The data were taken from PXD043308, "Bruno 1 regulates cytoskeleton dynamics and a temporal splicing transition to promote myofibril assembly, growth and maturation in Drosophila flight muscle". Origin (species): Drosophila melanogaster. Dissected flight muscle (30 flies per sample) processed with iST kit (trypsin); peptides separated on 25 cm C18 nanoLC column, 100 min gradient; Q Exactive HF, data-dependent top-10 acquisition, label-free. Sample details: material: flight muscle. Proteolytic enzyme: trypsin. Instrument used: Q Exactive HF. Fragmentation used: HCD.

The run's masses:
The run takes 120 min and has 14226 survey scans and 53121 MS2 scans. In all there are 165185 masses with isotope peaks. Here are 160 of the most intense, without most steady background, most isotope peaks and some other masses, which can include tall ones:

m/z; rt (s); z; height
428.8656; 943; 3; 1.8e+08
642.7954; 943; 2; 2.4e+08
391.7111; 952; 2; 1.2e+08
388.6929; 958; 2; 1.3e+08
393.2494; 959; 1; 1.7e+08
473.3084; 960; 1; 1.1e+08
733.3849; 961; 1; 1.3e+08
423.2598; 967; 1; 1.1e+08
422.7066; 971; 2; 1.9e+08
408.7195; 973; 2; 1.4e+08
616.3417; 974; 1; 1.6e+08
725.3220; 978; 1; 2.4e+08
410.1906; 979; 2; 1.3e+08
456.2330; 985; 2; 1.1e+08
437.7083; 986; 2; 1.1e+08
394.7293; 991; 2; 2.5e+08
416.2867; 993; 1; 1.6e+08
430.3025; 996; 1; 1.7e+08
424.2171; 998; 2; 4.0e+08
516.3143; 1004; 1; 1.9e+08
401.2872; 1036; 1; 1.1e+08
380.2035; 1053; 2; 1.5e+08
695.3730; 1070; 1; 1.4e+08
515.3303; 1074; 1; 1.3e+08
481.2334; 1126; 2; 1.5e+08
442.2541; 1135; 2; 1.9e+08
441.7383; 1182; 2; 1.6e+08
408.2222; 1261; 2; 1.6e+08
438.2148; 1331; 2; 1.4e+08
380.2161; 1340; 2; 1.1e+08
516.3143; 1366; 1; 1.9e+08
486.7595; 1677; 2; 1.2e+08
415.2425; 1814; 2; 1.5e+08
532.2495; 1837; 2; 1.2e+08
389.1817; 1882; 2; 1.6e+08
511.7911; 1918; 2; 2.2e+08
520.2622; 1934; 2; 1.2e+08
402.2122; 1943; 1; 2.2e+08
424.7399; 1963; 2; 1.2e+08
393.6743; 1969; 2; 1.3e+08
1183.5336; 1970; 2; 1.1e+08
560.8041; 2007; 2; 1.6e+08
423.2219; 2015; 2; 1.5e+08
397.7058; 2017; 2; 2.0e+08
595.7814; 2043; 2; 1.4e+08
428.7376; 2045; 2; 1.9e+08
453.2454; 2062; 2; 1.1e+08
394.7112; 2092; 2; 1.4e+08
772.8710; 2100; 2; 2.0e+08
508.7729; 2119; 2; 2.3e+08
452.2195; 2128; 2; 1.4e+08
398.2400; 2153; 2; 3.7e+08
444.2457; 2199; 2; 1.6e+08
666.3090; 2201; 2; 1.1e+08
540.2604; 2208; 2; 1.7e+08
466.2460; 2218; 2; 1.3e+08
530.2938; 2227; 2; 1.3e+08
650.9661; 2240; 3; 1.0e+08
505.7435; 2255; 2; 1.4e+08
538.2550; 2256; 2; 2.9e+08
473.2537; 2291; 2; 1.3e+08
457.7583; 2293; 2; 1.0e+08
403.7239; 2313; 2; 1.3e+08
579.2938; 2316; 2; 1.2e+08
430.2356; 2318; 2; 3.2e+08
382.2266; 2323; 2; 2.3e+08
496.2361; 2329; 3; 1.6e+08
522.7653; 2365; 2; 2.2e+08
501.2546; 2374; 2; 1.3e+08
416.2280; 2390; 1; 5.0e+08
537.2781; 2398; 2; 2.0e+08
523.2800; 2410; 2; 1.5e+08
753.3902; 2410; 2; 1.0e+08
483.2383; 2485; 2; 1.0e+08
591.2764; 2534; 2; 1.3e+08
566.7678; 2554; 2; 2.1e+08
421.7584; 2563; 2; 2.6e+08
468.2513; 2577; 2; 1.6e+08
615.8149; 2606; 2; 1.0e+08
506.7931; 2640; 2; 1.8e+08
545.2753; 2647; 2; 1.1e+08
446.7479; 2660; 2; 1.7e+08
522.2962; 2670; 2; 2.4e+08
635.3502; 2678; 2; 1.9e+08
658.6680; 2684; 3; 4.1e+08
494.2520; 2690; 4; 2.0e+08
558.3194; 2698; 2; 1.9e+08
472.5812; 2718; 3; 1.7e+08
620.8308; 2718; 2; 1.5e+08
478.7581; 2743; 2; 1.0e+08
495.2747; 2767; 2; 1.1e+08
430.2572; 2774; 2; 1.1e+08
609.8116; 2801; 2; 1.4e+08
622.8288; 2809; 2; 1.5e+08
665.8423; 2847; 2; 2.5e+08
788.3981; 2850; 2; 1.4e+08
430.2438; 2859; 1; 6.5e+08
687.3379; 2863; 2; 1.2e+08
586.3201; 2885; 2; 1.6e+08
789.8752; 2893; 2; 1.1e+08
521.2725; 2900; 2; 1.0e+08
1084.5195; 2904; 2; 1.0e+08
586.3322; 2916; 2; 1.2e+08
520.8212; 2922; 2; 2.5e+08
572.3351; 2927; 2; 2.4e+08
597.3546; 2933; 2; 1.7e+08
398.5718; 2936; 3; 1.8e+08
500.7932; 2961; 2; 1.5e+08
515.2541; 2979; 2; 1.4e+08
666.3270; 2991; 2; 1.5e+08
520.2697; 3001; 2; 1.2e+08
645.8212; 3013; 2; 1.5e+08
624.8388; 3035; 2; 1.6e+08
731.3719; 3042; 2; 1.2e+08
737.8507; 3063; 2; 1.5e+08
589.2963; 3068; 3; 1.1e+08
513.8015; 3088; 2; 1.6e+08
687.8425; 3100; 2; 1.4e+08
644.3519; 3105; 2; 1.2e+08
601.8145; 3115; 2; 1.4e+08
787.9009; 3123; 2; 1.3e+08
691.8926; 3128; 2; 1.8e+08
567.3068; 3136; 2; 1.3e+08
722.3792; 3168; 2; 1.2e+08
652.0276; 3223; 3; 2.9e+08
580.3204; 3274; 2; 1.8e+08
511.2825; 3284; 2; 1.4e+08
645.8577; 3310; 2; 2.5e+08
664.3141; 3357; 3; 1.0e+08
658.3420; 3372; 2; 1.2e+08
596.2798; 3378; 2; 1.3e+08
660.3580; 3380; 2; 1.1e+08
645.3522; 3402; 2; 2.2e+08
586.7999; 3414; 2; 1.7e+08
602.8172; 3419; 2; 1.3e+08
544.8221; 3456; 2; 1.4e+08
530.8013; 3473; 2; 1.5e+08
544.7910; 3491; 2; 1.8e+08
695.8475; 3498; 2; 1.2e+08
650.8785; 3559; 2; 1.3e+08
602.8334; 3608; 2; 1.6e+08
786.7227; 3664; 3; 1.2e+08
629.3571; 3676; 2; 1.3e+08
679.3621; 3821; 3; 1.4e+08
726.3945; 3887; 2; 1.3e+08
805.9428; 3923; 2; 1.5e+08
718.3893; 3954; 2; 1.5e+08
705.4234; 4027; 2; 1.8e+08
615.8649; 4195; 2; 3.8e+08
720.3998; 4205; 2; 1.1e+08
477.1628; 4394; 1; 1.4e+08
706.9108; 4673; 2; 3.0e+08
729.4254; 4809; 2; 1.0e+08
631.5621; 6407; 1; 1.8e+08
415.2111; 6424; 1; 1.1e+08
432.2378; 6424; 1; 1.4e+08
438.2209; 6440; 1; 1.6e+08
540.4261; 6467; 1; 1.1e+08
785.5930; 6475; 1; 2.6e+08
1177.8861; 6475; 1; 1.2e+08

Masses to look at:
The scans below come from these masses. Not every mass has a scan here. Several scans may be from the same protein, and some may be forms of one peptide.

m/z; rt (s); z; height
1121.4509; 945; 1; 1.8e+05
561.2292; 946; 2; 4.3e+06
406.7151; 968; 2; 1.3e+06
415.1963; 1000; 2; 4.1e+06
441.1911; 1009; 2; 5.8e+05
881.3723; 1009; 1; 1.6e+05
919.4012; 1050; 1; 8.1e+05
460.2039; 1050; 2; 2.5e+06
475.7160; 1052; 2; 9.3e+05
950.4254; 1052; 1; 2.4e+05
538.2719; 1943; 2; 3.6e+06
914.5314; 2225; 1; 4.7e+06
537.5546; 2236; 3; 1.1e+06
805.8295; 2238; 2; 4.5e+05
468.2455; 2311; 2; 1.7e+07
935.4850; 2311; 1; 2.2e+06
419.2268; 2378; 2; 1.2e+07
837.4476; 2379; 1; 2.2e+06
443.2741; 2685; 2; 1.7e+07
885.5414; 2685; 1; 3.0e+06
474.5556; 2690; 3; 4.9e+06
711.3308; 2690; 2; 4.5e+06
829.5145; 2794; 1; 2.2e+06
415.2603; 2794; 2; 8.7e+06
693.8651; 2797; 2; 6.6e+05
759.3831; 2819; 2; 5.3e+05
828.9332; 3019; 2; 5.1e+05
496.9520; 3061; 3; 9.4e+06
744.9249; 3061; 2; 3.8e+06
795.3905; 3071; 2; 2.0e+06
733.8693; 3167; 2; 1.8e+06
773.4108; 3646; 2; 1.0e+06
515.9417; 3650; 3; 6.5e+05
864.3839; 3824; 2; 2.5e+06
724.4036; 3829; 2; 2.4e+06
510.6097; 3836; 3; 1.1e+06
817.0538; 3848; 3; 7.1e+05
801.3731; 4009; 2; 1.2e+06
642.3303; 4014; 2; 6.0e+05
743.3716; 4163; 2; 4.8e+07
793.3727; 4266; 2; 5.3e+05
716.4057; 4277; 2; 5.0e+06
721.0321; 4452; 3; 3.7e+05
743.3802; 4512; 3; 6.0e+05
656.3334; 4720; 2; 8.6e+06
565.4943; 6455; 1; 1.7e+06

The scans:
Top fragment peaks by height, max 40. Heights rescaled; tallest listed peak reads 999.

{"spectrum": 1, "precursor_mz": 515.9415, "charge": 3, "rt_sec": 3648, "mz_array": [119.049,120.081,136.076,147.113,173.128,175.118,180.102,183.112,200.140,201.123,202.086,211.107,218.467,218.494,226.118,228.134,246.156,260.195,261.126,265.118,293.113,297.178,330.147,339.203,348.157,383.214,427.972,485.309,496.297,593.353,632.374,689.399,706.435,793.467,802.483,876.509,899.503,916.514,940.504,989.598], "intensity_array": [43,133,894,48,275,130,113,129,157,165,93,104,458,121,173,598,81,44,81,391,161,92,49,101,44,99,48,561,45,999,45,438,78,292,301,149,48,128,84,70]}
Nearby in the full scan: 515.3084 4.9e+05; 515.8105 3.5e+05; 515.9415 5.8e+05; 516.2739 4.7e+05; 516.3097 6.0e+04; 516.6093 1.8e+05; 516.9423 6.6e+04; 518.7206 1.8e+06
Assignment: YESILM[Oxidation]SLPLHAR, 99%
Source protein: Oxygen-dependent coproporphyrinogen-III oxidase (Coprox, Q9V3D2)
Peak identities: 136.076 imm Y, 173.128 int(SI-CO), 175.118 y1, 183.112 int(SI-H2O), 201.123 int(SI), 246.156 y2, 261.126 int(LM[Oxidation]), 265.118 a2, 293.113 b2, 297.178 y5++, 330.147 int(LM[Oxidation]S-H2O), 348.157 int(LM[Oxidation]S), 383.214 y3, 496.297 y4, 593.353 y5, 706.435 y6, 793.467 y7, 876.509 y8-CH4SO, 940.504 y8
Probably mixed in: INIGFPQLK/2 at m/z 515.31, with 147.113 y1, 228.134 b2, 260.195 y2, 485.309 y4, 632.374 y5, 689.399 y6, 802.483 y7

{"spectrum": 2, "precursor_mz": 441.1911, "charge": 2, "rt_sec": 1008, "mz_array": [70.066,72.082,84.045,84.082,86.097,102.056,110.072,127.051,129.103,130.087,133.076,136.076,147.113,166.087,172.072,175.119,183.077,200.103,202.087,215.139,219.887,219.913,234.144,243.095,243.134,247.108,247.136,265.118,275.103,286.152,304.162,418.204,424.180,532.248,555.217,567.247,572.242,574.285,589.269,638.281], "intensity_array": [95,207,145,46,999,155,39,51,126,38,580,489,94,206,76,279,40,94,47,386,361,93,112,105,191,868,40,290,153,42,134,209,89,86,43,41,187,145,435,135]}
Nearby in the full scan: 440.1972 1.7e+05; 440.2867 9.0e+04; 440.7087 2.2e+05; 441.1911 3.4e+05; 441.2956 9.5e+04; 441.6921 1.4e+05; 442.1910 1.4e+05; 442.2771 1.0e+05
Assignment: EYGNNER, 99%
Source protein: Oxygen-dependent coproporphyrinogen-III oxidase (Coprox, Q9V3D2)
Peak identities: 84.045 imm E-H2O, 102.056 a1, 136.076 imm Y, 175.119 y1, 265.118 a2, 275.103 b2-H2O, 286.152 y2-H2O, 304.162 y2, 418.204 y3, 532.248 y4, 572.242 y5-NH3, 589.269 y5

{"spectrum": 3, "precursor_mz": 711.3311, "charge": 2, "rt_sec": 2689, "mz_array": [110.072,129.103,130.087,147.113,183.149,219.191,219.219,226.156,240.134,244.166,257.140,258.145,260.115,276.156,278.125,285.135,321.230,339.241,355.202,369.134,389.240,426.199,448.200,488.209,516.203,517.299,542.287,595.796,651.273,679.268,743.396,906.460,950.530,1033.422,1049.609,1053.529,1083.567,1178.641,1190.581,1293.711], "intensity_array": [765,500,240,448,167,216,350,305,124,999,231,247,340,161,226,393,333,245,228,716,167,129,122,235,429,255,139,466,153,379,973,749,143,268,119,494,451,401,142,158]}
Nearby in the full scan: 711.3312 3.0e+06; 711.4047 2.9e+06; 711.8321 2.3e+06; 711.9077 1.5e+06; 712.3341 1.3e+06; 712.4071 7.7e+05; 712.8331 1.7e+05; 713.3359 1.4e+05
Assignment: AC[Carbamidomethyl]HFYPEGALEK, 99%
Source protein: MIP26555p1 (Dmel\CG5958, Q9VM12)
Peak identities: 110.072 imm H, 129.103 y1-H2O, 130.087 y1-NH3, 147.113 y1, 257.140 int(HF-CO), 258.145 y2-H2O, 276.156 y2, 285.135 int(HF), 369.134 b3, 389.240 y3, 448.200 int(HFY), 488.209 a4, 516.203 b4, 517.299 y5, 595.796 y10++, 651.273 a5, 679.268 b5, 743.396 y7, 906.460 y8, 1033.422 b9, 1053.529 y9, 1190.581 y10
Probably mixed in: KPLPDNVSVVEPK/2 at m/z 711.40, with 226.156 b2, 244.166 y2, 339.241 b3, 950.530 b9, 1083.567 y10, 1178.641 b11, 1293.711 y12

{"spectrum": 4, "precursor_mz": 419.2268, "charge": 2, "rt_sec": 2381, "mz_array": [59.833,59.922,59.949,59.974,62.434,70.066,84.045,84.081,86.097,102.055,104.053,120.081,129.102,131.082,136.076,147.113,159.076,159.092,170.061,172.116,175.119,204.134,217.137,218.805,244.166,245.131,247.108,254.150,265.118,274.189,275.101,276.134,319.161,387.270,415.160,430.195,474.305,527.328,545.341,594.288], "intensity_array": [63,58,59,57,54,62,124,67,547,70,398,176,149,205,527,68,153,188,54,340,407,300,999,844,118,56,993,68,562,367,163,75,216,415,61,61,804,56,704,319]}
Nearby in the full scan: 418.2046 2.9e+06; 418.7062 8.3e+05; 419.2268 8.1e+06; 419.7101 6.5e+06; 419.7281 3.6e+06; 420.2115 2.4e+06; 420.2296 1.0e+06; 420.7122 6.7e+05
Assignment: EYASLVR, 98%
Source protein: MIP26555p1 (Dmel\CG5958, Q9VM12)
Peak identities: 84.045 imm E-H2O, 86.097 imm L/I, 102.055 a1, 131.082 int(AS-CO), 136.076 imm Y, 159.076 int(AS), 175.119 y1, 265.118 a2, 274.189 y2, 275.101 b2-H2O, 387.270 y3, 474.305 y4, 527.328 y5-H2O, 545.341 y5

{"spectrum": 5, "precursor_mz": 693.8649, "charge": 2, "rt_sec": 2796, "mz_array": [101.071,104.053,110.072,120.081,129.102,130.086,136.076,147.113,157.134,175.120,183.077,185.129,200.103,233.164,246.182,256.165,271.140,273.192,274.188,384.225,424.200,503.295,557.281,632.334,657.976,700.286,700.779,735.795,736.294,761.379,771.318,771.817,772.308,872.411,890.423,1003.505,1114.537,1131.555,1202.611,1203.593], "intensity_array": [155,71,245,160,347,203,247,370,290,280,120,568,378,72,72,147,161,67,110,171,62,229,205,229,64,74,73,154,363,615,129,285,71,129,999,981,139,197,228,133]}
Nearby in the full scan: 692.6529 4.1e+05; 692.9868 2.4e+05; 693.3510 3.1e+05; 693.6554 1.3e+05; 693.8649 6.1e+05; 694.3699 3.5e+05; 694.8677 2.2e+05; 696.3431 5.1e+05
Assignment: LAAQLEEETQVR, 99%
Source protein: MIP26555p1 (Dmel\CG5958, Q9VM12)
Peak identities: 101.071 imm Q, 157.134 a2, 175.120 y1, 185.129 b2, 200.103 int(AQ), 256.165 b3, 271.140 int(AAQ), 274.188 y2, 384.225 b4, 503.295 y4, 557.281 y9-H2O++, 632.334 y5, 761.379 y6, 872.411 y7-H2O, 890.423 y7, 1003.505 y8, 1114.537 y9-NH3, 1131.555 y9, 1202.611 y10

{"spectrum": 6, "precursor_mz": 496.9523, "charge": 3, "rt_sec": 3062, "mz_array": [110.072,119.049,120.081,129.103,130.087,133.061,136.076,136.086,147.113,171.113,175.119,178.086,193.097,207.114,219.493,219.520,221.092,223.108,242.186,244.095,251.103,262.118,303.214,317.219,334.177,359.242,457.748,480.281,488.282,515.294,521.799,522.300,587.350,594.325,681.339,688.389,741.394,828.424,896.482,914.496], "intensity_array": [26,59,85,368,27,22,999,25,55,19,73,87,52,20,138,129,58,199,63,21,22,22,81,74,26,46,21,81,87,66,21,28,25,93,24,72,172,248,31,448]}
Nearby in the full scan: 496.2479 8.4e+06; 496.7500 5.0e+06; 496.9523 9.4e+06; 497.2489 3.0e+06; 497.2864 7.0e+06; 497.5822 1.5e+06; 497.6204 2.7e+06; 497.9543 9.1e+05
Assignment: LGYLKPETVEIAR, 99%
Source protein: MIP26555p1 (Dmel\CG5958, Q9VM12)
Peak identities: 136.076 imm Y, 171.113 b2, 175.119 y1, 193.097 int(GY-CO), 221.092 int(GY), 242.186 int(LK), 334.177 b3, 359.242 y3, 457.748 y8++, 488.282 y4, 521.799 y9++, 587.350 y5, 896.482 y8-H2O, 914.496 y8
Probably mixed in: YSFNYGIK/2 at m/z 496.25, with 147.113 y1, 251.103 b2, 317.219 y3, 480.281 y4, 594.325 y5, 741.394 y6, 828.424 y7

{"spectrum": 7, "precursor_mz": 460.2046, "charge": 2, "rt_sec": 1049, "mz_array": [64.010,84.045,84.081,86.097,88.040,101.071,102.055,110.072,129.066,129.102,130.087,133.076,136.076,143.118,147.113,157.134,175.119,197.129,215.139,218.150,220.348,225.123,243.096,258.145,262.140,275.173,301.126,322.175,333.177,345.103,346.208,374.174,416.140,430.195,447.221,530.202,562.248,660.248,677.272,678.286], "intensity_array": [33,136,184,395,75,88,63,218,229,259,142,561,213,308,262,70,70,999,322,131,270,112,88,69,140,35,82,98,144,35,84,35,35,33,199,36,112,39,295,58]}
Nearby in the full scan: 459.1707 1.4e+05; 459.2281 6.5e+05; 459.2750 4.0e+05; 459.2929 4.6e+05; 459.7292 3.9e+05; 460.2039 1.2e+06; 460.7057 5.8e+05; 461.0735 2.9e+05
Assignment: EIDDNADK, 99%
Source protein: peptidylprolyl isomerase (Fkbp14, Q9XZ54)
Peak identities: 84.045 imm E-H2O, 84.081 imm K-NH3, 86.097 imm L/I, 88.040 imm D, 102.055 a1, 129.102 y1-H2O, 130.087 y1-NH3, 147.113 y1, 215.139 a2, 225.123 b2-H2O, 262.140 y2, 333.177 y3, 345.103 int(DDN), 416.140 int(DDNA), 430.195 y4-NH3, 447.221 y4, 562.248 y5, 660.248 y6-NH3, 677.272 y6

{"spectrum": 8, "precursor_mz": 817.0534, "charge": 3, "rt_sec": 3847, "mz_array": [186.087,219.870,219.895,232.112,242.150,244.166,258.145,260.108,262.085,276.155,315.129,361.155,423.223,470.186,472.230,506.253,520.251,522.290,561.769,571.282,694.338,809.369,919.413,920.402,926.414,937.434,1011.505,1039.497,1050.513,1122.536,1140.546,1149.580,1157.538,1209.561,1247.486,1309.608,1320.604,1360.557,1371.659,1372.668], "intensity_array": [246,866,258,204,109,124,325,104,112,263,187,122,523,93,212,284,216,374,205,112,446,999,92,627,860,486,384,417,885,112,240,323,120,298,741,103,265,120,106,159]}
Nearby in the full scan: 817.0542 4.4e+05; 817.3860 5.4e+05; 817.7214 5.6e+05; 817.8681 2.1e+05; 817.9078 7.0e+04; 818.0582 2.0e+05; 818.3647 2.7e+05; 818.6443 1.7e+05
Assignment: WERPEGGGGITC[Carbamidomethyl]VLQDGDVFEK, 99%
Source protein: Oxygen-dependent coproporphyrinogen-III oxidase (Coprox, Q9V3D2)
Peak identities: 232.112 int(C[Carbamidomethyl]V-CO), 242.150 int(LQ), 258.145 y2-H2O, 260.108 int(C[Carbamidomethyl]V), 262.085 int(TC[Carbamidomethyl]), 276.155 y2, 361.155 int(TC[Carbamidomethyl]V), 423.223 y3, 472.230 b3, 520.251 b10++, 522.290 y4, 561.769 b11-H2O++, 694.338 y6, 809.369 y7, 919.413 y8-H2O, 920.402 y8-NH3, 926.414 b9, 937.434 y8, 1011.505 a10, 1039.497 b10, 1050.513 y9, 1122.536 b11-H2O, 1140.546 b11, 1149.580 y10, 1309.608 y11

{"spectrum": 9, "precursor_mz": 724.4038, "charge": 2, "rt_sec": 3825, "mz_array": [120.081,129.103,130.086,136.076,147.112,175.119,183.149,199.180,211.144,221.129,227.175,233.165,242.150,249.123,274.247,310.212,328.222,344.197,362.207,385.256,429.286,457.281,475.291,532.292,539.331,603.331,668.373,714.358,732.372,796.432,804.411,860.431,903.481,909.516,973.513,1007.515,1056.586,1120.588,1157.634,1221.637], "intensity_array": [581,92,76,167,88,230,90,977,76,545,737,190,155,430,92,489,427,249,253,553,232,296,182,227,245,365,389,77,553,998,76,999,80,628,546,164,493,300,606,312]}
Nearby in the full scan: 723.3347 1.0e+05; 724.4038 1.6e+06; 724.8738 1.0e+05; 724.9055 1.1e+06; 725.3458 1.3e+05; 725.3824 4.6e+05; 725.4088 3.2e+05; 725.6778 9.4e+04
Assignment: LLTFIQEAM[Oxidation]PLR, 99%
Source protein: MIP26555p1 (Dmel\CG5958, Q9VM12)
Peak identities: 120.081 imm F, 175.119 y1, 183.149 int(PL-CO), 199.180 a2, 211.144 int(PL), 221.129 int(TF-CO), 227.175 b2, 242.150 int(IQ), 249.123 int(TF), 310.212 b3-H2O, 328.222 b3, 344.197 int(LTF-H2O), 362.207 int(LTF), 385.256 y3, 457.281 b4-H2O, 475.291 b4, 532.292 y4, 539.331 y5-CH4SO, 603.331 y5, 668.373 y6-CH4SO, 714.358 y6-H2O, 732.372 y6, 796.432 y7-CH4SO, 860.431 y7, 909.516 y8-CH4SO, 973.513 y8, 1056.586 y9-CH4SO, 1120.588 y9, 1157.634 y10-CH4SO, 1221.637 y10

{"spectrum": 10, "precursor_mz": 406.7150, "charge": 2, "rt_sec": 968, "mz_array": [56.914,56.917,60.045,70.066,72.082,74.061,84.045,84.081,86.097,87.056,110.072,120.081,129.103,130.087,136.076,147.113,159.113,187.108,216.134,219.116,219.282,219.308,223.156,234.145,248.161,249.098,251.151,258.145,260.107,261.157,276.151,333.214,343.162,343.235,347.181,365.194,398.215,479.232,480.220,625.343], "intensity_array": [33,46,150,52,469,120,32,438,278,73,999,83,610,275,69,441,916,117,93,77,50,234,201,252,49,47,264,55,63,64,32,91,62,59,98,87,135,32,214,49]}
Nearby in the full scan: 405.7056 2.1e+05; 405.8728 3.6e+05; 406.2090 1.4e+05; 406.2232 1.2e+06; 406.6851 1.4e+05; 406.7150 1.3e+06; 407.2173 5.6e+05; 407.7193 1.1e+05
Assignment: HLNDVSK, 90%
Source protein: Translation initiation factor eIF2B subunit alpha (eIF2Balpha, Q9VAD4)
Peak identities: 60.045 imm S, 72.082 imm V, 84.081 imm K-NH3, 86.097 imm L/I, 87.056 imm N, 110.072 imm H, 129.103 y1-H2O, 130.087 y1-NH3, 147.113 y1, 159.113 int(VS-CO), 187.108 int(VS), 216.134 y2-H2O, 223.156 a2, 234.145 y2, 251.151 b2, 333.214 y3, 343.162 int(LND), 347.181 b3-H2O, 365.194 b3, 480.220 b4

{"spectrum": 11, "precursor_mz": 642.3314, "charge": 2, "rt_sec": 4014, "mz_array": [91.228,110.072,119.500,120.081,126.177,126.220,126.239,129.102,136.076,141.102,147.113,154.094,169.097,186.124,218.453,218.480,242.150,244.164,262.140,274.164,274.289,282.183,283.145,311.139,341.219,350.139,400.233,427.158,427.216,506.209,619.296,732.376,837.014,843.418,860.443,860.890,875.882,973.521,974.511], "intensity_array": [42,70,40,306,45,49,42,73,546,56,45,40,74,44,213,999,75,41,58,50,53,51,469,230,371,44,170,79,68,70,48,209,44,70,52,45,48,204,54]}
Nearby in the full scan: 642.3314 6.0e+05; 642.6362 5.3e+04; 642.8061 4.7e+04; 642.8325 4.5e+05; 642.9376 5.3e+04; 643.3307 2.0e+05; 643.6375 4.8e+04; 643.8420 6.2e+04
Assignment: YFLQLLDEDK, 99%
Source protein: Translation initiation factor eIF2B subunit alpha (eIF2Balpha, Q9VAD4)
Peak identities: 120.081 imm F, 129.102 y1-H2O, 136.076 imm Y, 147.113 y1, 242.150 int(LQ), 262.140 y2, 283.145 a2, 311.139 b2, 506.209 y4, 619.296 y5, 732.376 y6, 843.418 y7-NH3, 860.443 y7, 973.521 y8

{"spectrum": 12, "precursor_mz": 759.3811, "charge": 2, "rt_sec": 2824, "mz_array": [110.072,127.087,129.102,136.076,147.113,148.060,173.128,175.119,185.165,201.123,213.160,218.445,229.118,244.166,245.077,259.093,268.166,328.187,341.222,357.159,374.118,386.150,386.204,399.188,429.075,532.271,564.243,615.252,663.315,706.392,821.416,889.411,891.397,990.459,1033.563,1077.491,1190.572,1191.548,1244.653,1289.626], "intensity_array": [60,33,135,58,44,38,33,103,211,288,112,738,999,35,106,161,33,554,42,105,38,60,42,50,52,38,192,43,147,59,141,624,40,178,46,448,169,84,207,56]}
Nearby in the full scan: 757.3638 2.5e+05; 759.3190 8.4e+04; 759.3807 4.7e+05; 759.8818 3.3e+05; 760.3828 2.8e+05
Assignment: VEVISTPEVC[Carbamidomethyl]EQK, 99%
Source protein: peptidylprolyl isomerase (Fkbp14, Q9XZ54)
Peak identities: 129.102 y1-H2O, 147.113 y1, 185.165 int(VI-CO), 201.123 a2, 213.160 int(VI), 229.118 b2, 328.187 b3, 386.204 y3-H2O, 564.243 y4, 663.315 y5, 889.411 y7, 990.459 y8, 1077.491 y9, 1190.572 y10

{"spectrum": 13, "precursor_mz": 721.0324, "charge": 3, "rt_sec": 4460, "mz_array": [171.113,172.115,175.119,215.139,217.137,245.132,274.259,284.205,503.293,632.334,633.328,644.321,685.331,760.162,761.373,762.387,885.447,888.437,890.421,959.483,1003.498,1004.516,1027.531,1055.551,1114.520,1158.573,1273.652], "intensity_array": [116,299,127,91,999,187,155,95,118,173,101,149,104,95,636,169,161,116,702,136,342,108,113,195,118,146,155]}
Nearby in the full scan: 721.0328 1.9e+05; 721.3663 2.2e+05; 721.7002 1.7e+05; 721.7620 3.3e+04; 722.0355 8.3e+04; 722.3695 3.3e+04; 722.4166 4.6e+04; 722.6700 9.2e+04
Relative to scan 5, this peptide measures about 774.36 Da heavier. Recurring here: that scan's y1, y4, y5, y6, y7 and y8. Shifted by that mass: that scan's b2 to 959.483 (b8 here), b4 to 1158.573 (b10 here).
Assignment: MLYMVHLAAQLEEETQVR, 99%
Source protein: MIP26555p1 (Dmel\CG5958, Q9VM12)
Peak identities: 175.119 y1, 217.137 a2, 245.132 b2, 503.293 y4, 632.334 y5, 761.373 y6, 762.387 y13++, 888.437 b7, 890.421 y7, 959.483 b8, 1003.498 y8, 1114.520 y9-NH3, 1158.573 b10, 1273.652 y11

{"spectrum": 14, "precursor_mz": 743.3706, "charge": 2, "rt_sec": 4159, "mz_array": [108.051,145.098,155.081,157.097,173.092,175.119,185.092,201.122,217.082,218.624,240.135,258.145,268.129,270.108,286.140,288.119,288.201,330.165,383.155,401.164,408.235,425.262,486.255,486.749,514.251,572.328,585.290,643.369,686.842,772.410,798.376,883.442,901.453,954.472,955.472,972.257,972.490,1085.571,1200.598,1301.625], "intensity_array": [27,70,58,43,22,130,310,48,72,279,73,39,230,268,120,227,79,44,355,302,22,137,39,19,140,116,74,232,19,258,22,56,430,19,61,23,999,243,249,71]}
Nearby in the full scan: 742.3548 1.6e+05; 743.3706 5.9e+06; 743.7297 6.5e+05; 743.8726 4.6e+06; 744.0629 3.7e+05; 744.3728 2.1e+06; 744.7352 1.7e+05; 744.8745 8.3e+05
Assignment: [Acetyl]-AATDIAEEAFHLR, 99%
Source protein: MIP26555p1 (Dmel\CG5958, Q9VM12)
Peak identities: 145.098 int(AT-CO), 155.081 int(AT-H2O), 157.097 a2, 173.092 int(AT), 175.119 y1, 185.092 b2, 217.082 int(TD), 258.145 a3, 268.129 b3-H2O, 270.108 int(ATD-H2O), 286.140 b3, 288.119 int(ATD), 288.201 y2, 330.165 int(TDI), 383.155 b4-H2O, 401.164 b4, 408.235 y3-NH3, 425.262 y3, 486.255 a5, 486.749 y8++, 514.251 b5, 572.328 y4, 585.290 b6, 643.369 y5, 686.842 y12++, 772.410 y6, 883.442 y7-H2O, 901.453 y7, 954.472 y8-H2O, 955.472 y8-NH3, 972.490 y8, 1085.571 y9, 1200.598 y10

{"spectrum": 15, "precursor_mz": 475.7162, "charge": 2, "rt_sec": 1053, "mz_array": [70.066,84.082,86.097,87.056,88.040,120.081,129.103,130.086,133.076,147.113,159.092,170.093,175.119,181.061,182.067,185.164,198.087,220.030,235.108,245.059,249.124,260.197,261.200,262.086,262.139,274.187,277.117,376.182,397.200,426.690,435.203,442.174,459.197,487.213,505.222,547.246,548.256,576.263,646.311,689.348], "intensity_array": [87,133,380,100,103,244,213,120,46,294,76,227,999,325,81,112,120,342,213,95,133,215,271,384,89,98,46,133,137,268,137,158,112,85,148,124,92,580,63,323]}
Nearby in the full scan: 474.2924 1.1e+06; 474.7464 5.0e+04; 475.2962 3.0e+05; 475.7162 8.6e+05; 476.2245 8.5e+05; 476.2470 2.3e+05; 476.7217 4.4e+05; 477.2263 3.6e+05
Assignment: NM[Oxidation]LAENDK, 99%
Source protein: peptidylprolyl isomerase (Fkbp14, Q9XZ54)
Peak identities: 84.082 imm K-NH3, 86.097 imm L/I, 87.056 a1, 88.040 imm D, 129.103 y1-H2O, 130.086 y1-NH3, 147.113 y1, 198.087 b2-CH4SO, 245.059 b2-NH3, 262.086 b2, 262.139 y2, 376.182 y3, 487.213 y4-H2O, 505.222 y4, 576.263 y5, 689.348 y6

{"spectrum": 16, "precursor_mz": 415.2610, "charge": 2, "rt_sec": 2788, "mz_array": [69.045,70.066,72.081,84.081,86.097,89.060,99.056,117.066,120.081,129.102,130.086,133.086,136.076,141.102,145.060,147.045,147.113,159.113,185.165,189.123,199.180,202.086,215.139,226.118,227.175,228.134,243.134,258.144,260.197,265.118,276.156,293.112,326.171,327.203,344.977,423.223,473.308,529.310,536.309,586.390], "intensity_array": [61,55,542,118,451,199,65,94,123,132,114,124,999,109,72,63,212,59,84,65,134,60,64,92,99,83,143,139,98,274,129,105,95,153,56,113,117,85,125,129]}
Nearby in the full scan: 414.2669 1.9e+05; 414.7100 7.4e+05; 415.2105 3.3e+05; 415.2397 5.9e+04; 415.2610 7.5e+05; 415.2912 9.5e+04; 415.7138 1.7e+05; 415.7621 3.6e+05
Assignment: GSVINVLK, 99%
Source protein: MIP26555p1 (Dmel\CG5958, Q9VM12)
Peak identities: 72.081 imm V, 84.081 imm K-NH3, 86.097 imm L/I, 117.066 a2, 129.102 y1-H2O, 130.086 y1-NH3, 145.060 b2, 147.113 y1, 226.118 b3-H2O, 260.197 y2, 327.203 int(VIN), 473.308 y4, 586.390 y5

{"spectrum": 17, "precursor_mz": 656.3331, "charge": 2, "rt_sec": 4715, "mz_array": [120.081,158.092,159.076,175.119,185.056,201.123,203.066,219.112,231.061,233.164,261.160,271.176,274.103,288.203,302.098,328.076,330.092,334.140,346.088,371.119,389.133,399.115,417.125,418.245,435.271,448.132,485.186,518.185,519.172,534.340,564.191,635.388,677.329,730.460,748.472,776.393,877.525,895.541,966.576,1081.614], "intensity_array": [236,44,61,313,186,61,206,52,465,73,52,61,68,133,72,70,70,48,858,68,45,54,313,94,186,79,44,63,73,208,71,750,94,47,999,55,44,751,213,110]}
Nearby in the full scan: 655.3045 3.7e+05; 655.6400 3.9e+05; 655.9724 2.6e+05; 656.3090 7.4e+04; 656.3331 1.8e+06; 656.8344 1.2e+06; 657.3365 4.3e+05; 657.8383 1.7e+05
Assignment: DDDAFLTVFLR, 99%
Source protein: MIP26555p1 (Dmel\CG5958, Q9VM12)
Peak identities: 120.081 imm F, 158.092 y1-NH3, 175.119 y1, 201.123 int(TV), 203.066 a2, 219.112 int(AF), 231.061 b2, 233.164 int(FL-CO), 261.160 int(FL), 271.176 y2-NH3, 288.203 y2, 302.098 int(DDA), 328.076 b3-H2O, 334.140 int(DAF), 346.088 b3, 389.133 a4, 399.115 b4-H2O, 417.125 b4, 418.245 y3-NH3, 435.271 y3, 534.340 y4, 564.191 b5, 635.388 y5, 730.460 y6-H2O, 748.472 y6, 877.525 y7-H2O, 895.541 y7, 966.576 y8

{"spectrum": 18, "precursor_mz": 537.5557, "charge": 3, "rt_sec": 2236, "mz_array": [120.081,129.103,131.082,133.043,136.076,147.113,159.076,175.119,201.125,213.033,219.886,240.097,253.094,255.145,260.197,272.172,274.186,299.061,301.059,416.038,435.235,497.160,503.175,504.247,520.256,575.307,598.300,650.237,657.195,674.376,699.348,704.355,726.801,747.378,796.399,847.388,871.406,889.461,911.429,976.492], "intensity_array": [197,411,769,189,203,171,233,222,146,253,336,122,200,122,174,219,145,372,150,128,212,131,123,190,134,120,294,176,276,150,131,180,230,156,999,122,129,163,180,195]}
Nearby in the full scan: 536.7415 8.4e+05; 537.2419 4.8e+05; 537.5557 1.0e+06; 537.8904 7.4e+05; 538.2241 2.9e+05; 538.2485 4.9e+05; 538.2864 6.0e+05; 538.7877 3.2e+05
Assignment: SAC[Carbamidomethyl]DEHDPTYYPR, 99%
Source protein: Oxygen-dependent coproporphyrinogen-III oxidase (Coprox, Q9V3D2)
Peak identities: 131.082 a2, 133.043 imm C(cam), 136.076 imm Y, 159.076 b2, 175.119 y1, 253.094 int(HD), 255.145 y2-NH3, 272.172 y2, 435.235 y3, 497.160 int(DEHD), 598.300 y4, 699.348 y5, 726.801 y11++, 796.399 y6, 911.429 y7

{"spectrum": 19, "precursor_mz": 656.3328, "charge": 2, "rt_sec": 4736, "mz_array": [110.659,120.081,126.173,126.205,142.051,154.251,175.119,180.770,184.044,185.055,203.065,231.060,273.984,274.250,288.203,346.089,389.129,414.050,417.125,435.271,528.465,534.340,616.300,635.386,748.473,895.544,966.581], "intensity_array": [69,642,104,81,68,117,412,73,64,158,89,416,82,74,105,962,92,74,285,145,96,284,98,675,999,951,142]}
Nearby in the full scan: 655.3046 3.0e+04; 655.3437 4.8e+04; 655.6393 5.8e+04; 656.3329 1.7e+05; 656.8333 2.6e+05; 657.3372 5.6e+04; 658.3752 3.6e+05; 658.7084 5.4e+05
Same precursor as scan 17 and at about the same time. The peaks in common include scan 17's y1, y2, y3, y4, y5, y6, y7 and y8.
Assignment: DDDAFLTVFLR, 99%
Source protein: MIP26555p1 (Dmel\CG5958, Q9VM12)
Peak identities: 120.081 imm F, 175.119 y1, 203.065 a2, 231.060 b2, 288.203 y2, 346.089 b3, 389.129 a4, 417.125 b4, 435.271 y3, 534.340 y4, 635.386 y5, 748.473 y6, 895.544 y7, 966.581 y8

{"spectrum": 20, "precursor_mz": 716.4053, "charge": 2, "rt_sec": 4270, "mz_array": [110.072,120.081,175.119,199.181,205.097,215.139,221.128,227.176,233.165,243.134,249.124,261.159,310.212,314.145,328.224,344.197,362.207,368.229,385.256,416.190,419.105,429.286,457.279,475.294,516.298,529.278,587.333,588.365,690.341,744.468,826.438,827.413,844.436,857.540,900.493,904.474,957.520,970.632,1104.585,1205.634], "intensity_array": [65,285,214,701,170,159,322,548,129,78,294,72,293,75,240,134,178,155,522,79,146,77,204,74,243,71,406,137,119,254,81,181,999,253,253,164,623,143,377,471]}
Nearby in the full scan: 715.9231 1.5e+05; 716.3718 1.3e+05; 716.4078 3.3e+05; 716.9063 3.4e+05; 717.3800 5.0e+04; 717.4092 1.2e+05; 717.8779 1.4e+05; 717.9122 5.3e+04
Against scan 9, this peptide measures about 16.00 Da lighter. Shared peaks include scan 9's b2, b3, b4, y1 and y3. Shifted by that mass: scan 9's y4 to 516.298, y5 to 587.333, y7 to 844.436, y8 to 957.520, y9 to 1104.585.
Assignment: LLTFIQEAMPLR, 99%
Source protein: MIP26555p1 (Dmel\CG5958, Q9VM12)
Peak identities: 120.081 imm F, 175.119 y1, 199.181 a2, 215.139 int(LT), 221.128 int(TF-CO), 227.176 b2, 233.165 int(FI-CO), 249.124 int(TF), 261.159 int(FI), 310.212 b3-H2O, 328.224 b3, 344.197 int(LTF-H2O), 362.207 int(LTF), 368.229 y3-NH3, 385.256 y3, 457.279 b4-H2O, 475.294 b4, 516.298 y4, 587.333 y5, 827.413 y7-NH3, 844.436 y7, 957.520 y8, 1104.585 y9, 1205.634 y10

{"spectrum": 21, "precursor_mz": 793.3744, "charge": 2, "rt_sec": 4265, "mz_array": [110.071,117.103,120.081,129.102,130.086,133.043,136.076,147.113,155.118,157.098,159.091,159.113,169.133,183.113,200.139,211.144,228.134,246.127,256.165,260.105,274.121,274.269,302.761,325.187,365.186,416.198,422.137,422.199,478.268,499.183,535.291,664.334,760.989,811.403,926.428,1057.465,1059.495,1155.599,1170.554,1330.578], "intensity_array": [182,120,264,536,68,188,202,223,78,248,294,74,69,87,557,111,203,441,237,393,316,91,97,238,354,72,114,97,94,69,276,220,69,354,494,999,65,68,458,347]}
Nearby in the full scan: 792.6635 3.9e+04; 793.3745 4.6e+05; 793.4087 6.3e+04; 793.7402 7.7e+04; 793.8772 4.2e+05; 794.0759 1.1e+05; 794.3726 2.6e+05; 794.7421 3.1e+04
Assignment: GVVC[Carbamidomethyl]IMDFEGLSMK, 99%
Source protein: MIP26555p1 (Dmel\CG5958, Q9VM12)
Peak identities: 120.081 imm F, 129.102 a2, 130.086 y1-NH3, 133.043 imm C(cam), 147.113 y1, 157.098 b2, 246.127 int(C[Carbamidomethyl]I-CO), 256.165 b3, 260.105 int(VC[Carbamidomethyl]), 274.121 int(C[Carbamidomethyl]I), 365.186 y3, 416.198 b4, 478.268 y4, 535.291 y5, 664.334 y6, 811.403 y7, 926.428 y8, 1057.465 y9, 1170.554 y10, 1330.578 y11

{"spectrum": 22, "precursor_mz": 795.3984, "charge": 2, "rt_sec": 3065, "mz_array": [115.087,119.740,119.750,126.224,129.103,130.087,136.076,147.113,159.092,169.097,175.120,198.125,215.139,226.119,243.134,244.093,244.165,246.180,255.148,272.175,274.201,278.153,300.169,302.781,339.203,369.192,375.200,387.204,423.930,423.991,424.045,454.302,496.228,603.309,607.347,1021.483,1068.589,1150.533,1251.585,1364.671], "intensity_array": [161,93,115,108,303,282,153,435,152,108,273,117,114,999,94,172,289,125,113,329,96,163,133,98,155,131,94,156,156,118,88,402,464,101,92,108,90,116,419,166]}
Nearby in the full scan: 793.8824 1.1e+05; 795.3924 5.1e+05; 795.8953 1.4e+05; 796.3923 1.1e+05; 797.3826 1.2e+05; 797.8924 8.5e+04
Assignment: PQITENGQDFDVVK, 99%
Source protein: Translation initiation factor eIF2B subunit alpha (eIF2Balpha, Q9VAD4)
Peak identities: 129.103 y1-H2O, 130.087 y1-NH3, 147.113 y1, 198.125 a2, 226.119 b2, 246.180 y2, 339.203 b3, 607.347 y5, 1150.533 y10, 1251.585 y11, 1364.671 y12

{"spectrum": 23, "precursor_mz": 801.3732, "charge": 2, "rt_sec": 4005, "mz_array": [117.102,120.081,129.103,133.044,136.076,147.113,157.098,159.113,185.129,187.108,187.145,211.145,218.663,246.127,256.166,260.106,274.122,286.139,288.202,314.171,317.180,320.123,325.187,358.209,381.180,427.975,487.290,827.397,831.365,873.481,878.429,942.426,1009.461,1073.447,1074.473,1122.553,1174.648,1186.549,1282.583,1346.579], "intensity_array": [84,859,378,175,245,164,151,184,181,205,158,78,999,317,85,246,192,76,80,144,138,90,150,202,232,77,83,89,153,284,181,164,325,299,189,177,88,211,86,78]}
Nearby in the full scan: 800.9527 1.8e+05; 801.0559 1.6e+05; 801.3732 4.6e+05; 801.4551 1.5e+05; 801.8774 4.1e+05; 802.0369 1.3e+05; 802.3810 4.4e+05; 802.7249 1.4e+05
Compared with scan 21, the neutral mass is about 16.00 Da heavier. Shared peaks include that scan's b2, b3 and y1. Moved by the same mass: that scan's y3 to 381.180, y7 to 827.397, y8 to 942.426, y10 to 1186.549, y11 to 1346.579.
Assignment: GVVC[Carbamidomethyl]IMDFEGLSM[Oxidation]K, 99%
Source protein: MIP26555p1 (Dmel\CG5958, Q9VM12)
Peak identities: 120.081 imm F, 129.103 a2, 133.044 imm C(cam), 147.113 y1, 157.098 b2, 256.166 b3, 317.180 y3-CH4SO, 381.180 y3, 487.290 y5-CH4SO, 827.397 y7, 878.429 y8-CH4SO, 942.426 y8, 1009.461 y9-CH4SO, 1122.553 y10-CH4SO, 1186.549 y10, 1282.583 y11-CH4SO, 1346.579 y11
Probably mixed in: IAELTSLPFVTAPNK/2 at m/z 800.95, with 185.129 b2, 314.171 b3, 358.209 y3, 873.481 y8, 1174.648 y11

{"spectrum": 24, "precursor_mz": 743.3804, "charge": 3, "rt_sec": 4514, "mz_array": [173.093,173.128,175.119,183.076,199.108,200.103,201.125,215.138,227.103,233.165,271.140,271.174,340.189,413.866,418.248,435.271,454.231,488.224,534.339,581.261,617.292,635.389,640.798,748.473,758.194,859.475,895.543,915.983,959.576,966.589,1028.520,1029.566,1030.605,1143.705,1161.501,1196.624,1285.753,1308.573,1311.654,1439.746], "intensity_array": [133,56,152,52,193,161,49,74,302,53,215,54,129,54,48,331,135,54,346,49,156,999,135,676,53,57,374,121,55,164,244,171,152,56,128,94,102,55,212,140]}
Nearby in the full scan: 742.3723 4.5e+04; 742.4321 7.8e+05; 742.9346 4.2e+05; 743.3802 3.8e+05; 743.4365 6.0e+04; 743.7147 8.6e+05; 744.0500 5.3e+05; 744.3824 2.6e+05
Compared with scan 17, the neutral mass is about 916.47 Da heavier. Recurring here: that scan's y1, y3, y4, y5, y6, y7 and y8.
Assignment: ATPELNYKDDDAFLTVFLR, 99%
Source protein: MIP26555p1 (Dmel\CG5958, Q9VM12)
Peak identities: 173.093 b2, 173.128 int(TV-CO), 175.119 y1, 199.108 int(TP), 201.125 int(TV), 215.138 int(LT), 227.103 int(PE), 271.174 y2-NH3, 340.189 int(PEL), 418.248 y3-NH3, 435.271 y3, 454.231 int(PELN), 534.339 y4, 617.292 int(PELNY), 635.389 y5, 748.473 y6, 895.543 y7, 966.589 y8, 1028.520 y17++, 1196.624 y10, 1311.654 y11, 1439.746 y12

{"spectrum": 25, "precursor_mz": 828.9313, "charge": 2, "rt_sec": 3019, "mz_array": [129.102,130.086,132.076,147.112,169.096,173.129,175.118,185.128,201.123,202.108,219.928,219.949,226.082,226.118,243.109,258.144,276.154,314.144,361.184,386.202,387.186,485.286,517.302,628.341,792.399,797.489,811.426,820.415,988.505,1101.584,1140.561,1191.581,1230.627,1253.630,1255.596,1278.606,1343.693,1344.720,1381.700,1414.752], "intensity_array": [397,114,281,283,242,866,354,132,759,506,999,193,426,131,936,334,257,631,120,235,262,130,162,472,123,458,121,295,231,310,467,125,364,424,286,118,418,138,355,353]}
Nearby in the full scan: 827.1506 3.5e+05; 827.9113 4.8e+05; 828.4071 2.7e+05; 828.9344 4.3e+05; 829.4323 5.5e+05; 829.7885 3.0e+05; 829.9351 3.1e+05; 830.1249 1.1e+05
Assignment: NQALEIARDEIQEK, 99%
Source protein: DnaJ homolog subfamily C member 25 homolog (CG7872, Q9VXT2)
Peak identities: 129.102 y1-H2O, 130.086 y1-NH3, 147.112 y1, 185.128 int(AL), 226.082 b2-NH3, 243.109 b2, 258.144 y2-H2O, 276.154 y2, 314.144 b3, 386.202 y3-H2O, 387.186 y3-NH3, 517.302 y4, 820.415 precursor-NH3++, 988.505 y8, 1101.584 y9, 1140.561 b10, 1230.627 y10, 1253.630 b11, 1381.700 b12, 1414.752 y12

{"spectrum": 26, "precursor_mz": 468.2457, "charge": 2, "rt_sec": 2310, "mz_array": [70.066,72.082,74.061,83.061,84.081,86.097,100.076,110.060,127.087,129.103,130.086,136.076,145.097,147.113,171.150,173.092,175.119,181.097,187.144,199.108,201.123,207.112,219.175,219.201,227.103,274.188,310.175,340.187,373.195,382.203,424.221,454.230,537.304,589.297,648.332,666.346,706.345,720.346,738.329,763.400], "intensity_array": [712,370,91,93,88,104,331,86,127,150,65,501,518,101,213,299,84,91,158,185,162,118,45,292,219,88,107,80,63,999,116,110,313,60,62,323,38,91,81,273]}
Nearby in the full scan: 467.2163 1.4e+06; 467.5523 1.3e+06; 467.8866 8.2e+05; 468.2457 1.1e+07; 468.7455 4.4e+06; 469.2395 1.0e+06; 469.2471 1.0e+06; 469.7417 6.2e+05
Assignment: ATPELNYK, 99%
Source protein: MIP26555p1 (Dmel\CG5958, Q9VM12)
Peak identities: 70.066 imm P, 74.061 imm T, 84.081 imm K-NH3, 86.097 imm L/I, 129.103 y1-H2O, 130.086 y1-NH3, 136.076 imm Y, 145.097 a2, 147.113 y1, 173.092 b2, 181.097 int(TP-H2O), 199.108 int(TP), 227.103 int(PE), 310.175 y2, 340.187 int(PEL), 373.195 y6-H2O++, 382.203 y6++, 424.221 y3, 454.230 int(PELN), 537.304 y4, 648.332 y5-H2O, 666.346 y5, 763.400 y6

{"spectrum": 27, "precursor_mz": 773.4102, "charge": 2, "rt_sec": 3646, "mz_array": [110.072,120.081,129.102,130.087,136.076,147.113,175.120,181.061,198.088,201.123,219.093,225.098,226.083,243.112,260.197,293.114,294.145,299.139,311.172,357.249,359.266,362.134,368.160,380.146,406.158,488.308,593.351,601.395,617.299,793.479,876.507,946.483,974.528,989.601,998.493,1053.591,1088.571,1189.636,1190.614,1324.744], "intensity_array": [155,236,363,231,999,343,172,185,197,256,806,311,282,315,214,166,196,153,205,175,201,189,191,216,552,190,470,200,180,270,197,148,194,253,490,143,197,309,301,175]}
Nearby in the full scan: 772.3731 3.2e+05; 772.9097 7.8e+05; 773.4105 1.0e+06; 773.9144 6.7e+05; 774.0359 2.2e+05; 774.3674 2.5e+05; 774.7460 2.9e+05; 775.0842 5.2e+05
The same neutral mass as scan 1, at another charge and at about the same time. The peaks in common include scan 1's b2, y1, y5 and y7.
Assignment: YESILM[Oxidation]SLPLHAR, 90% / QNITNC[Carbamidomethyl]NVLEVLK at M+1, 5%
Source protein: Oxygen-dependent coproporphyrinogen-III oxidase (Coprox, Q9V3D2)
Peak identities for the leading candidate: 110.072 imm H, 136.076 imm Y, 175.120 y1, 293.114 b2, 362.134 b3-H2O, 380.146 b3, 593.351 y5, 793.479 y7, 876.507 y8-CH4SO, 1053.591 y9

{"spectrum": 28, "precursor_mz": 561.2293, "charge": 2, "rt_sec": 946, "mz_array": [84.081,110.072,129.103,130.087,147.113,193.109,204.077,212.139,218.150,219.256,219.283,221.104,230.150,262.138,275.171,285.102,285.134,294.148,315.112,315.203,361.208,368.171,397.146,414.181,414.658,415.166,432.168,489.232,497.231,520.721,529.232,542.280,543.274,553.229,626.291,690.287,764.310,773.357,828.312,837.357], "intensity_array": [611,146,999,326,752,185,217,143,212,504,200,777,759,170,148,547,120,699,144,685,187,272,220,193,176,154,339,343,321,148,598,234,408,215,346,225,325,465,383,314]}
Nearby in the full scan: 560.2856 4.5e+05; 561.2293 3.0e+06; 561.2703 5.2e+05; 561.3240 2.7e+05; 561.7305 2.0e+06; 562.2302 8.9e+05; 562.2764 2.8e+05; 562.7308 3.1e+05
Assignment: M[Oxidation]HFHGSDM[Oxidation]K, 99%
Source protein: MIP26555p1 (Dmel\CG5958, Q9VM12)
Peak identities: 84.081 imm K-NH3, 110.072 imm H, 129.103 y1-H2O, 130.087 y1-NH3, 147.113 y1, 221.104 b2-CH4SO, 230.150 y2-CH4SO, 285.102 b2, 294.148 y2, 368.171 b3-CH4SO, 397.146 int(HGSD), 414.658 b7++, 432.168 b3, 489.232 y5-CH4SO, 529.232 precursor-CH4SO++, 553.229 y5, 626.291 y6-CH4SO, 690.287 y6, 764.310 b7-CH4SO, 773.357 y7-CH4SO, 828.312 b7, 837.357 y7

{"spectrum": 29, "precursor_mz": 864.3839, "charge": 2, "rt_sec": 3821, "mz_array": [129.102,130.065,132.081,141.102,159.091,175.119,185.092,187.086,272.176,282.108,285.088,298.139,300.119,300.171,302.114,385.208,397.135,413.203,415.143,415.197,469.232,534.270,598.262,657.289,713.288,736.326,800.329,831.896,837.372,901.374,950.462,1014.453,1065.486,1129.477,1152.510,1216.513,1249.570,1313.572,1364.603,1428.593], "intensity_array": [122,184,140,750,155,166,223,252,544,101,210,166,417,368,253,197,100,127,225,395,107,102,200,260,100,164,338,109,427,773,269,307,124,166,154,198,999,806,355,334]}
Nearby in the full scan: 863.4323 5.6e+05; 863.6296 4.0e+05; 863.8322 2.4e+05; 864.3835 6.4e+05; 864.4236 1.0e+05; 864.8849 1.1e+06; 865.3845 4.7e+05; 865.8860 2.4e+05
Assignment: LWDPSDITSDEM[Oxidation]FR, 99%
Source protein: MIP26555p1 (Dmel\CG5958, Q9VM12)
Peak identities: 159.091 imm W, 175.119 y1, 185.092 int(PS), 272.176 a2, 282.108 int(DPS-H2O), 300.119 int(DPS), 300.171 b2, 302.114 int(WD), 413.203 int(PSDI), 415.143 int(DPSD), 415.197 b3, 469.232 y3, 534.270 y4-CH4SO, 598.262 y4, 657.289 y11++, 713.288 y5, 736.326 y6-CH4SO, 800.329 y6, 837.372 y7-CH4SO, 901.374 y7, 950.462 y8-CH4SO, 1014.453 y8, 1065.486 y9-CH4SO, 1129.477 y9, 1152.510 y10-CH4SO, 1216.513 y10, 1249.570 y11-CH4SO, 1313.572 y11, 1364.603 y12-CH4SO, 1428.593 y12

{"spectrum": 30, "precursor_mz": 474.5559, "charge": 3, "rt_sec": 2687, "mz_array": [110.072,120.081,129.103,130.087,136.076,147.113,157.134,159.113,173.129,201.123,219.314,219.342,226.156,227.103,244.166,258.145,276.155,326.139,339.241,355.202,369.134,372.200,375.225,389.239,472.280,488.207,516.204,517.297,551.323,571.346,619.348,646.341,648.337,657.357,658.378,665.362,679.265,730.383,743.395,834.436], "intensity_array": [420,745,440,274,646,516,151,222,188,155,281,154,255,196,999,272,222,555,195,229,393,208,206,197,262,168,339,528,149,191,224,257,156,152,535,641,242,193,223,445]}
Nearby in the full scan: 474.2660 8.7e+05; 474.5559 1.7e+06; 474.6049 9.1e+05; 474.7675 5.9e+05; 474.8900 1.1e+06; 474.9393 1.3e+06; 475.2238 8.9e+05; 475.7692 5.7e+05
The same neutral mass as scan 3, at another charge and at about the same time. Recurring here: that scan's b3, b4, b5, y1, y2, y3, y5 and y7.
Assignment: AC[Carbamidomethyl]HFYPEGALEK, 99%
Source protein: MIP26555p1 (Dmel\CG5958, Q9VM12)
Peak identities: 110.072 imm H, 120.081 imm F, 129.103 y1-H2O, 130.087 y1-NH3, 136.076 imm Y, 147.113 y1, 227.103 int(PE), 258.145 y2-H2O, 276.155 y2, 369.134 b3, 372.200 y7++, 389.239 y3, 488.207 a4, 516.204 b4, 517.297 y5, 646.341 y6, 679.265 b5, 743.395 y7
Probably mixed in: KPLPDNVSVVEPK/3 at m/z 474.60, with 226.156 b2, 244.166 y2, 339.241 b3, 472.280 y4, 551.323 b5, 571.346 y5, 658.378 y6, 665.362 b6

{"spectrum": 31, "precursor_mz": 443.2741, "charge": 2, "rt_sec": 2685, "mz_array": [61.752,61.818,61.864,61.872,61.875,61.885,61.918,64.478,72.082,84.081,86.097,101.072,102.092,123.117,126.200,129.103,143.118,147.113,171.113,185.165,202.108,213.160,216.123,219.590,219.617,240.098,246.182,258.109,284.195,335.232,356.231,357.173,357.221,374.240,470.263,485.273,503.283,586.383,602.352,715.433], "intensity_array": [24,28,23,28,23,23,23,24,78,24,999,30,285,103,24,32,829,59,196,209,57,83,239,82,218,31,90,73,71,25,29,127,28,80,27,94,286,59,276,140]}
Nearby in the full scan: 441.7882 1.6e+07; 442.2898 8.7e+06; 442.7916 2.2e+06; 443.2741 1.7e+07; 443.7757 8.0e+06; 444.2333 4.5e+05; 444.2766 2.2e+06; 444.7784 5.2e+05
Assignment: GLLVEQVK, 99%
Source protein: MIP26555p1 (Dmel\CG5958, Q9VM12)
Peak identities: 72.082 imm V, 84.081 imm K-NH3, 86.097 imm L/I, 101.072 imm Q, 129.103 y1-H2O, 143.118 a2, 147.113 y1, 171.113 b2, 185.165 int(LV-CO), 213.160 int(LV), 240.098 int(EQ-H2O), 246.182 y2, 258.109 int(EQ), 284.195 b3, 356.231 y3-H2O, 374.240 y3, 470.263 int(LVEQ), 485.273 y4-H2O, 503.283 y4, 602.352 y5, 715.433 y6

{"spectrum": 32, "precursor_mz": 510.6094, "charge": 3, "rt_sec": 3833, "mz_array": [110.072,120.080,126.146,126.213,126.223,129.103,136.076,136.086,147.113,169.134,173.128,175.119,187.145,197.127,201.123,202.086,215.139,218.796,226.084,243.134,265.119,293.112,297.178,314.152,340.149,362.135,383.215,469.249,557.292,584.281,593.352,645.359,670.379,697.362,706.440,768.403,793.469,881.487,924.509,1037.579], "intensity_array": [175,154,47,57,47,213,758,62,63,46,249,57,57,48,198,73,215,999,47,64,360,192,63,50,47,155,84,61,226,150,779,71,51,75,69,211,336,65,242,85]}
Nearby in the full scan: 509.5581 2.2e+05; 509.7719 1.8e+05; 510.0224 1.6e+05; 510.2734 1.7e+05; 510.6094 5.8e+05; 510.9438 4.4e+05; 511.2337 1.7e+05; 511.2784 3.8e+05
Against scan 1, the neutral mass is about 16.00 Da lighter. The peaks in common include scan 1's b2, y1, y3, y5, y5++, y6 and y7. Moved by the same mass: scan 1's y8 to 924.509.
Assignment: YESILMSLPLHAR, 99%
Source protein: Oxygen-dependent coproporphyrinogen-III oxidase (Coprox, Q9V3D2)
Peak identities: 110.072 imm H, 136.076 imm Y, 173.128 int(SI-CO), 175.119 y1, 201.123 int(SI), 265.119 a2, 293.112 b2, 297.178 y5++, 362.135 b3-H2O, 383.215 y3, 593.352 y5, 706.440 y6, 793.469 y7, 924.509 y8, 1037.579 y9
Probably mixed in: KLEADINELEIALDHANK/4 at m/z 509.77, with 147.113 y1, 469.249 y4, 557.292 b5, 584.281 y5, 670.379 b6, 697.362 y6, 768.403 y7, 881.487 y8

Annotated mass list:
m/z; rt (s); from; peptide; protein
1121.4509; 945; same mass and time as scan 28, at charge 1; M[Oxidation]HFHGSDM[Oxidation]K; MIP26555p1 (Q9VM12)
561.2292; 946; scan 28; M[Oxidation]HFHGSDM[Oxidation]K; MIP26555p1 (Q9VM12)
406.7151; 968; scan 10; HLNDVSK; eIF2Balpha
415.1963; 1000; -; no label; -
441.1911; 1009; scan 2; EYGNNER; Coprox
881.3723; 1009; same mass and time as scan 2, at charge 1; EYGNNER; Coprox
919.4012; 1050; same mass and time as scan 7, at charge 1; EIDDNADK; Fkbp14
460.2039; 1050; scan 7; EIDDNADK; Fkbp14
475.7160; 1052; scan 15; NM[Oxidation]LAENDK; Fkbp14
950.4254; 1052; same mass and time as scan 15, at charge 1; NM[Oxidation]LAENDK; Fkbp14
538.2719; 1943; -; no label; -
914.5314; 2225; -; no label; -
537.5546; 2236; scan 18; SAC[Carbamidomethyl]DEHDPTYYPR; Coprox
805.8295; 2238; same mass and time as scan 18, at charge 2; SAC[Carbamidomethyl]DEHDPTYYPR; Coprox
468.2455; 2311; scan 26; ATPELNYK; MIP26555p1 (Q9VM12)
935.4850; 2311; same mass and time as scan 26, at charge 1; ATPELNYK; MIP26555p1 (Q9VM12)
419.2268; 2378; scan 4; EYASLVR; MIP26555p1 (Q9VM12)
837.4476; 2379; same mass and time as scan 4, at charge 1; EYASLVR; MIP26555p1 (Q9VM12)
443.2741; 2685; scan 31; GLLVEQVK; MIP26555p1 (Q9VM12)
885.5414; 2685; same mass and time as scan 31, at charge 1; GLLVEQVK; MIP26555p1 (Q9VM12)
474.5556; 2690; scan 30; AC[Carbamidomethyl]HFYPEGALEK; MIP26555p1 (Q9VM12)
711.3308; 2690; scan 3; AC[Carbamidomethyl]HFYPEGALEK; MIP26555p1 (Q9VM12)
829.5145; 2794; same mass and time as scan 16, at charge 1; GSVINVLK; MIP26555p1 (Q9VM12)
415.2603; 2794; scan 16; GSVINVLK; MIP26555p1 (Q9VM12)
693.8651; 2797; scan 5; LAAQLEEETQVR; MIP26555p1 (Q9VM12)
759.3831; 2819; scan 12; VEVISTPEVC[Carbamidomethyl]EQK; Fkbp14
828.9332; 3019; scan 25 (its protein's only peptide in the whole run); NQALEIARDEIQEK; CG7872 (rests on one peptide)
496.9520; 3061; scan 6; LGYLKPETVEIAR; MIP26555p1 (Q9VM12)
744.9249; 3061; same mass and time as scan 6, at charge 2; LGYLKPETVEIAR; MIP26555p1 (Q9VM12)
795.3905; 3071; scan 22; PQITENGQDFDVVK; eIF2Balpha
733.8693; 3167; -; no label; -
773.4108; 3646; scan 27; YESILM[Oxidation]SLPLHAR; Coprox
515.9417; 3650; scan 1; YESILM[Oxidation]SLPLHAR; Coprox
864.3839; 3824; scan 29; LWDPSDITSDEM[Oxidation]FR; MIP26555p1 (Q9VM12)
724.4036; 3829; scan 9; LLTFIQEAM[Oxidation]PLR; MIP26555p1 (Q9VM12)
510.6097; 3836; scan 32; YESILMSLPLHAR; Coprox
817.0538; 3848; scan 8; WERPEGGGGITC[Carbamidomethyl]VLQDGDVFEK; Coprox
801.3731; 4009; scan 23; GVVC[Carbamidomethyl]IMDFEGLSM[Oxidation]K; MIP26555p1 (Q9VM12)
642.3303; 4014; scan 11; YFLQLLDEDK; eIF2Balpha
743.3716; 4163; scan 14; [Acetyl]-AATDIAEEAFHLR; MIP26555p1 (Q9VM12)
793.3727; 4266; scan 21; GVVC[Carbamidomethyl]IMDFEGLSMK; MIP26555p1 (Q9VM12)
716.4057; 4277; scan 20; LLTFIQEAMPLR; MIP26555p1 (Q9VM12)
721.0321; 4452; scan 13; MLYMVHLAAQLEEETQVR; MIP26555p1 (Q9VM12)
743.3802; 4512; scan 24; ATPELNYKDDDAFLTVFLR; MIP26555p1 (Q9VM12)
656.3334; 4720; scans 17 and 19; DDDAFLTVFLR; MIP26555p1 (Q9VM12)
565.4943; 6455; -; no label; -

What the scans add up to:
- Scans 1, 2, 8, 18, 27 and 32: 4 peptides of Oxygen-dependent coproporphyrinogen-III oxidase (Coprox, Q9V3D2). These scans cover residues 119-140, 239-251, 313-319 and 351-363 of its 390 residues.
- Scans 3, 4, 5, 6, 9, 13, 14, 16, 17, 19, 20, 21, 23, 24, 26, 28, 29, 30 and 31: 15 peptides of MIP26555p1 (Dmel\CG5958, Q9VM12). These scans cover residues 2-27, 50-80, 90-104, 110-117, 134-179, 192-203 and 235-243 of its 294 residues.
- Scans 7, 12 and 15: 3 peptides of peptidylprolyl isomerase (Fkbp14, Q9XZ54). These scans cover residues 68-80, 184-191 and 219-226 of its 256 residues.
- Scans 10, 11 and 22: 3 peptides of Translation initiation factor eIF2B subunit alpha (eIF2Balpha, Q9VAD4). These scans cover residues 2-25 and 263-269 of its 306 residues.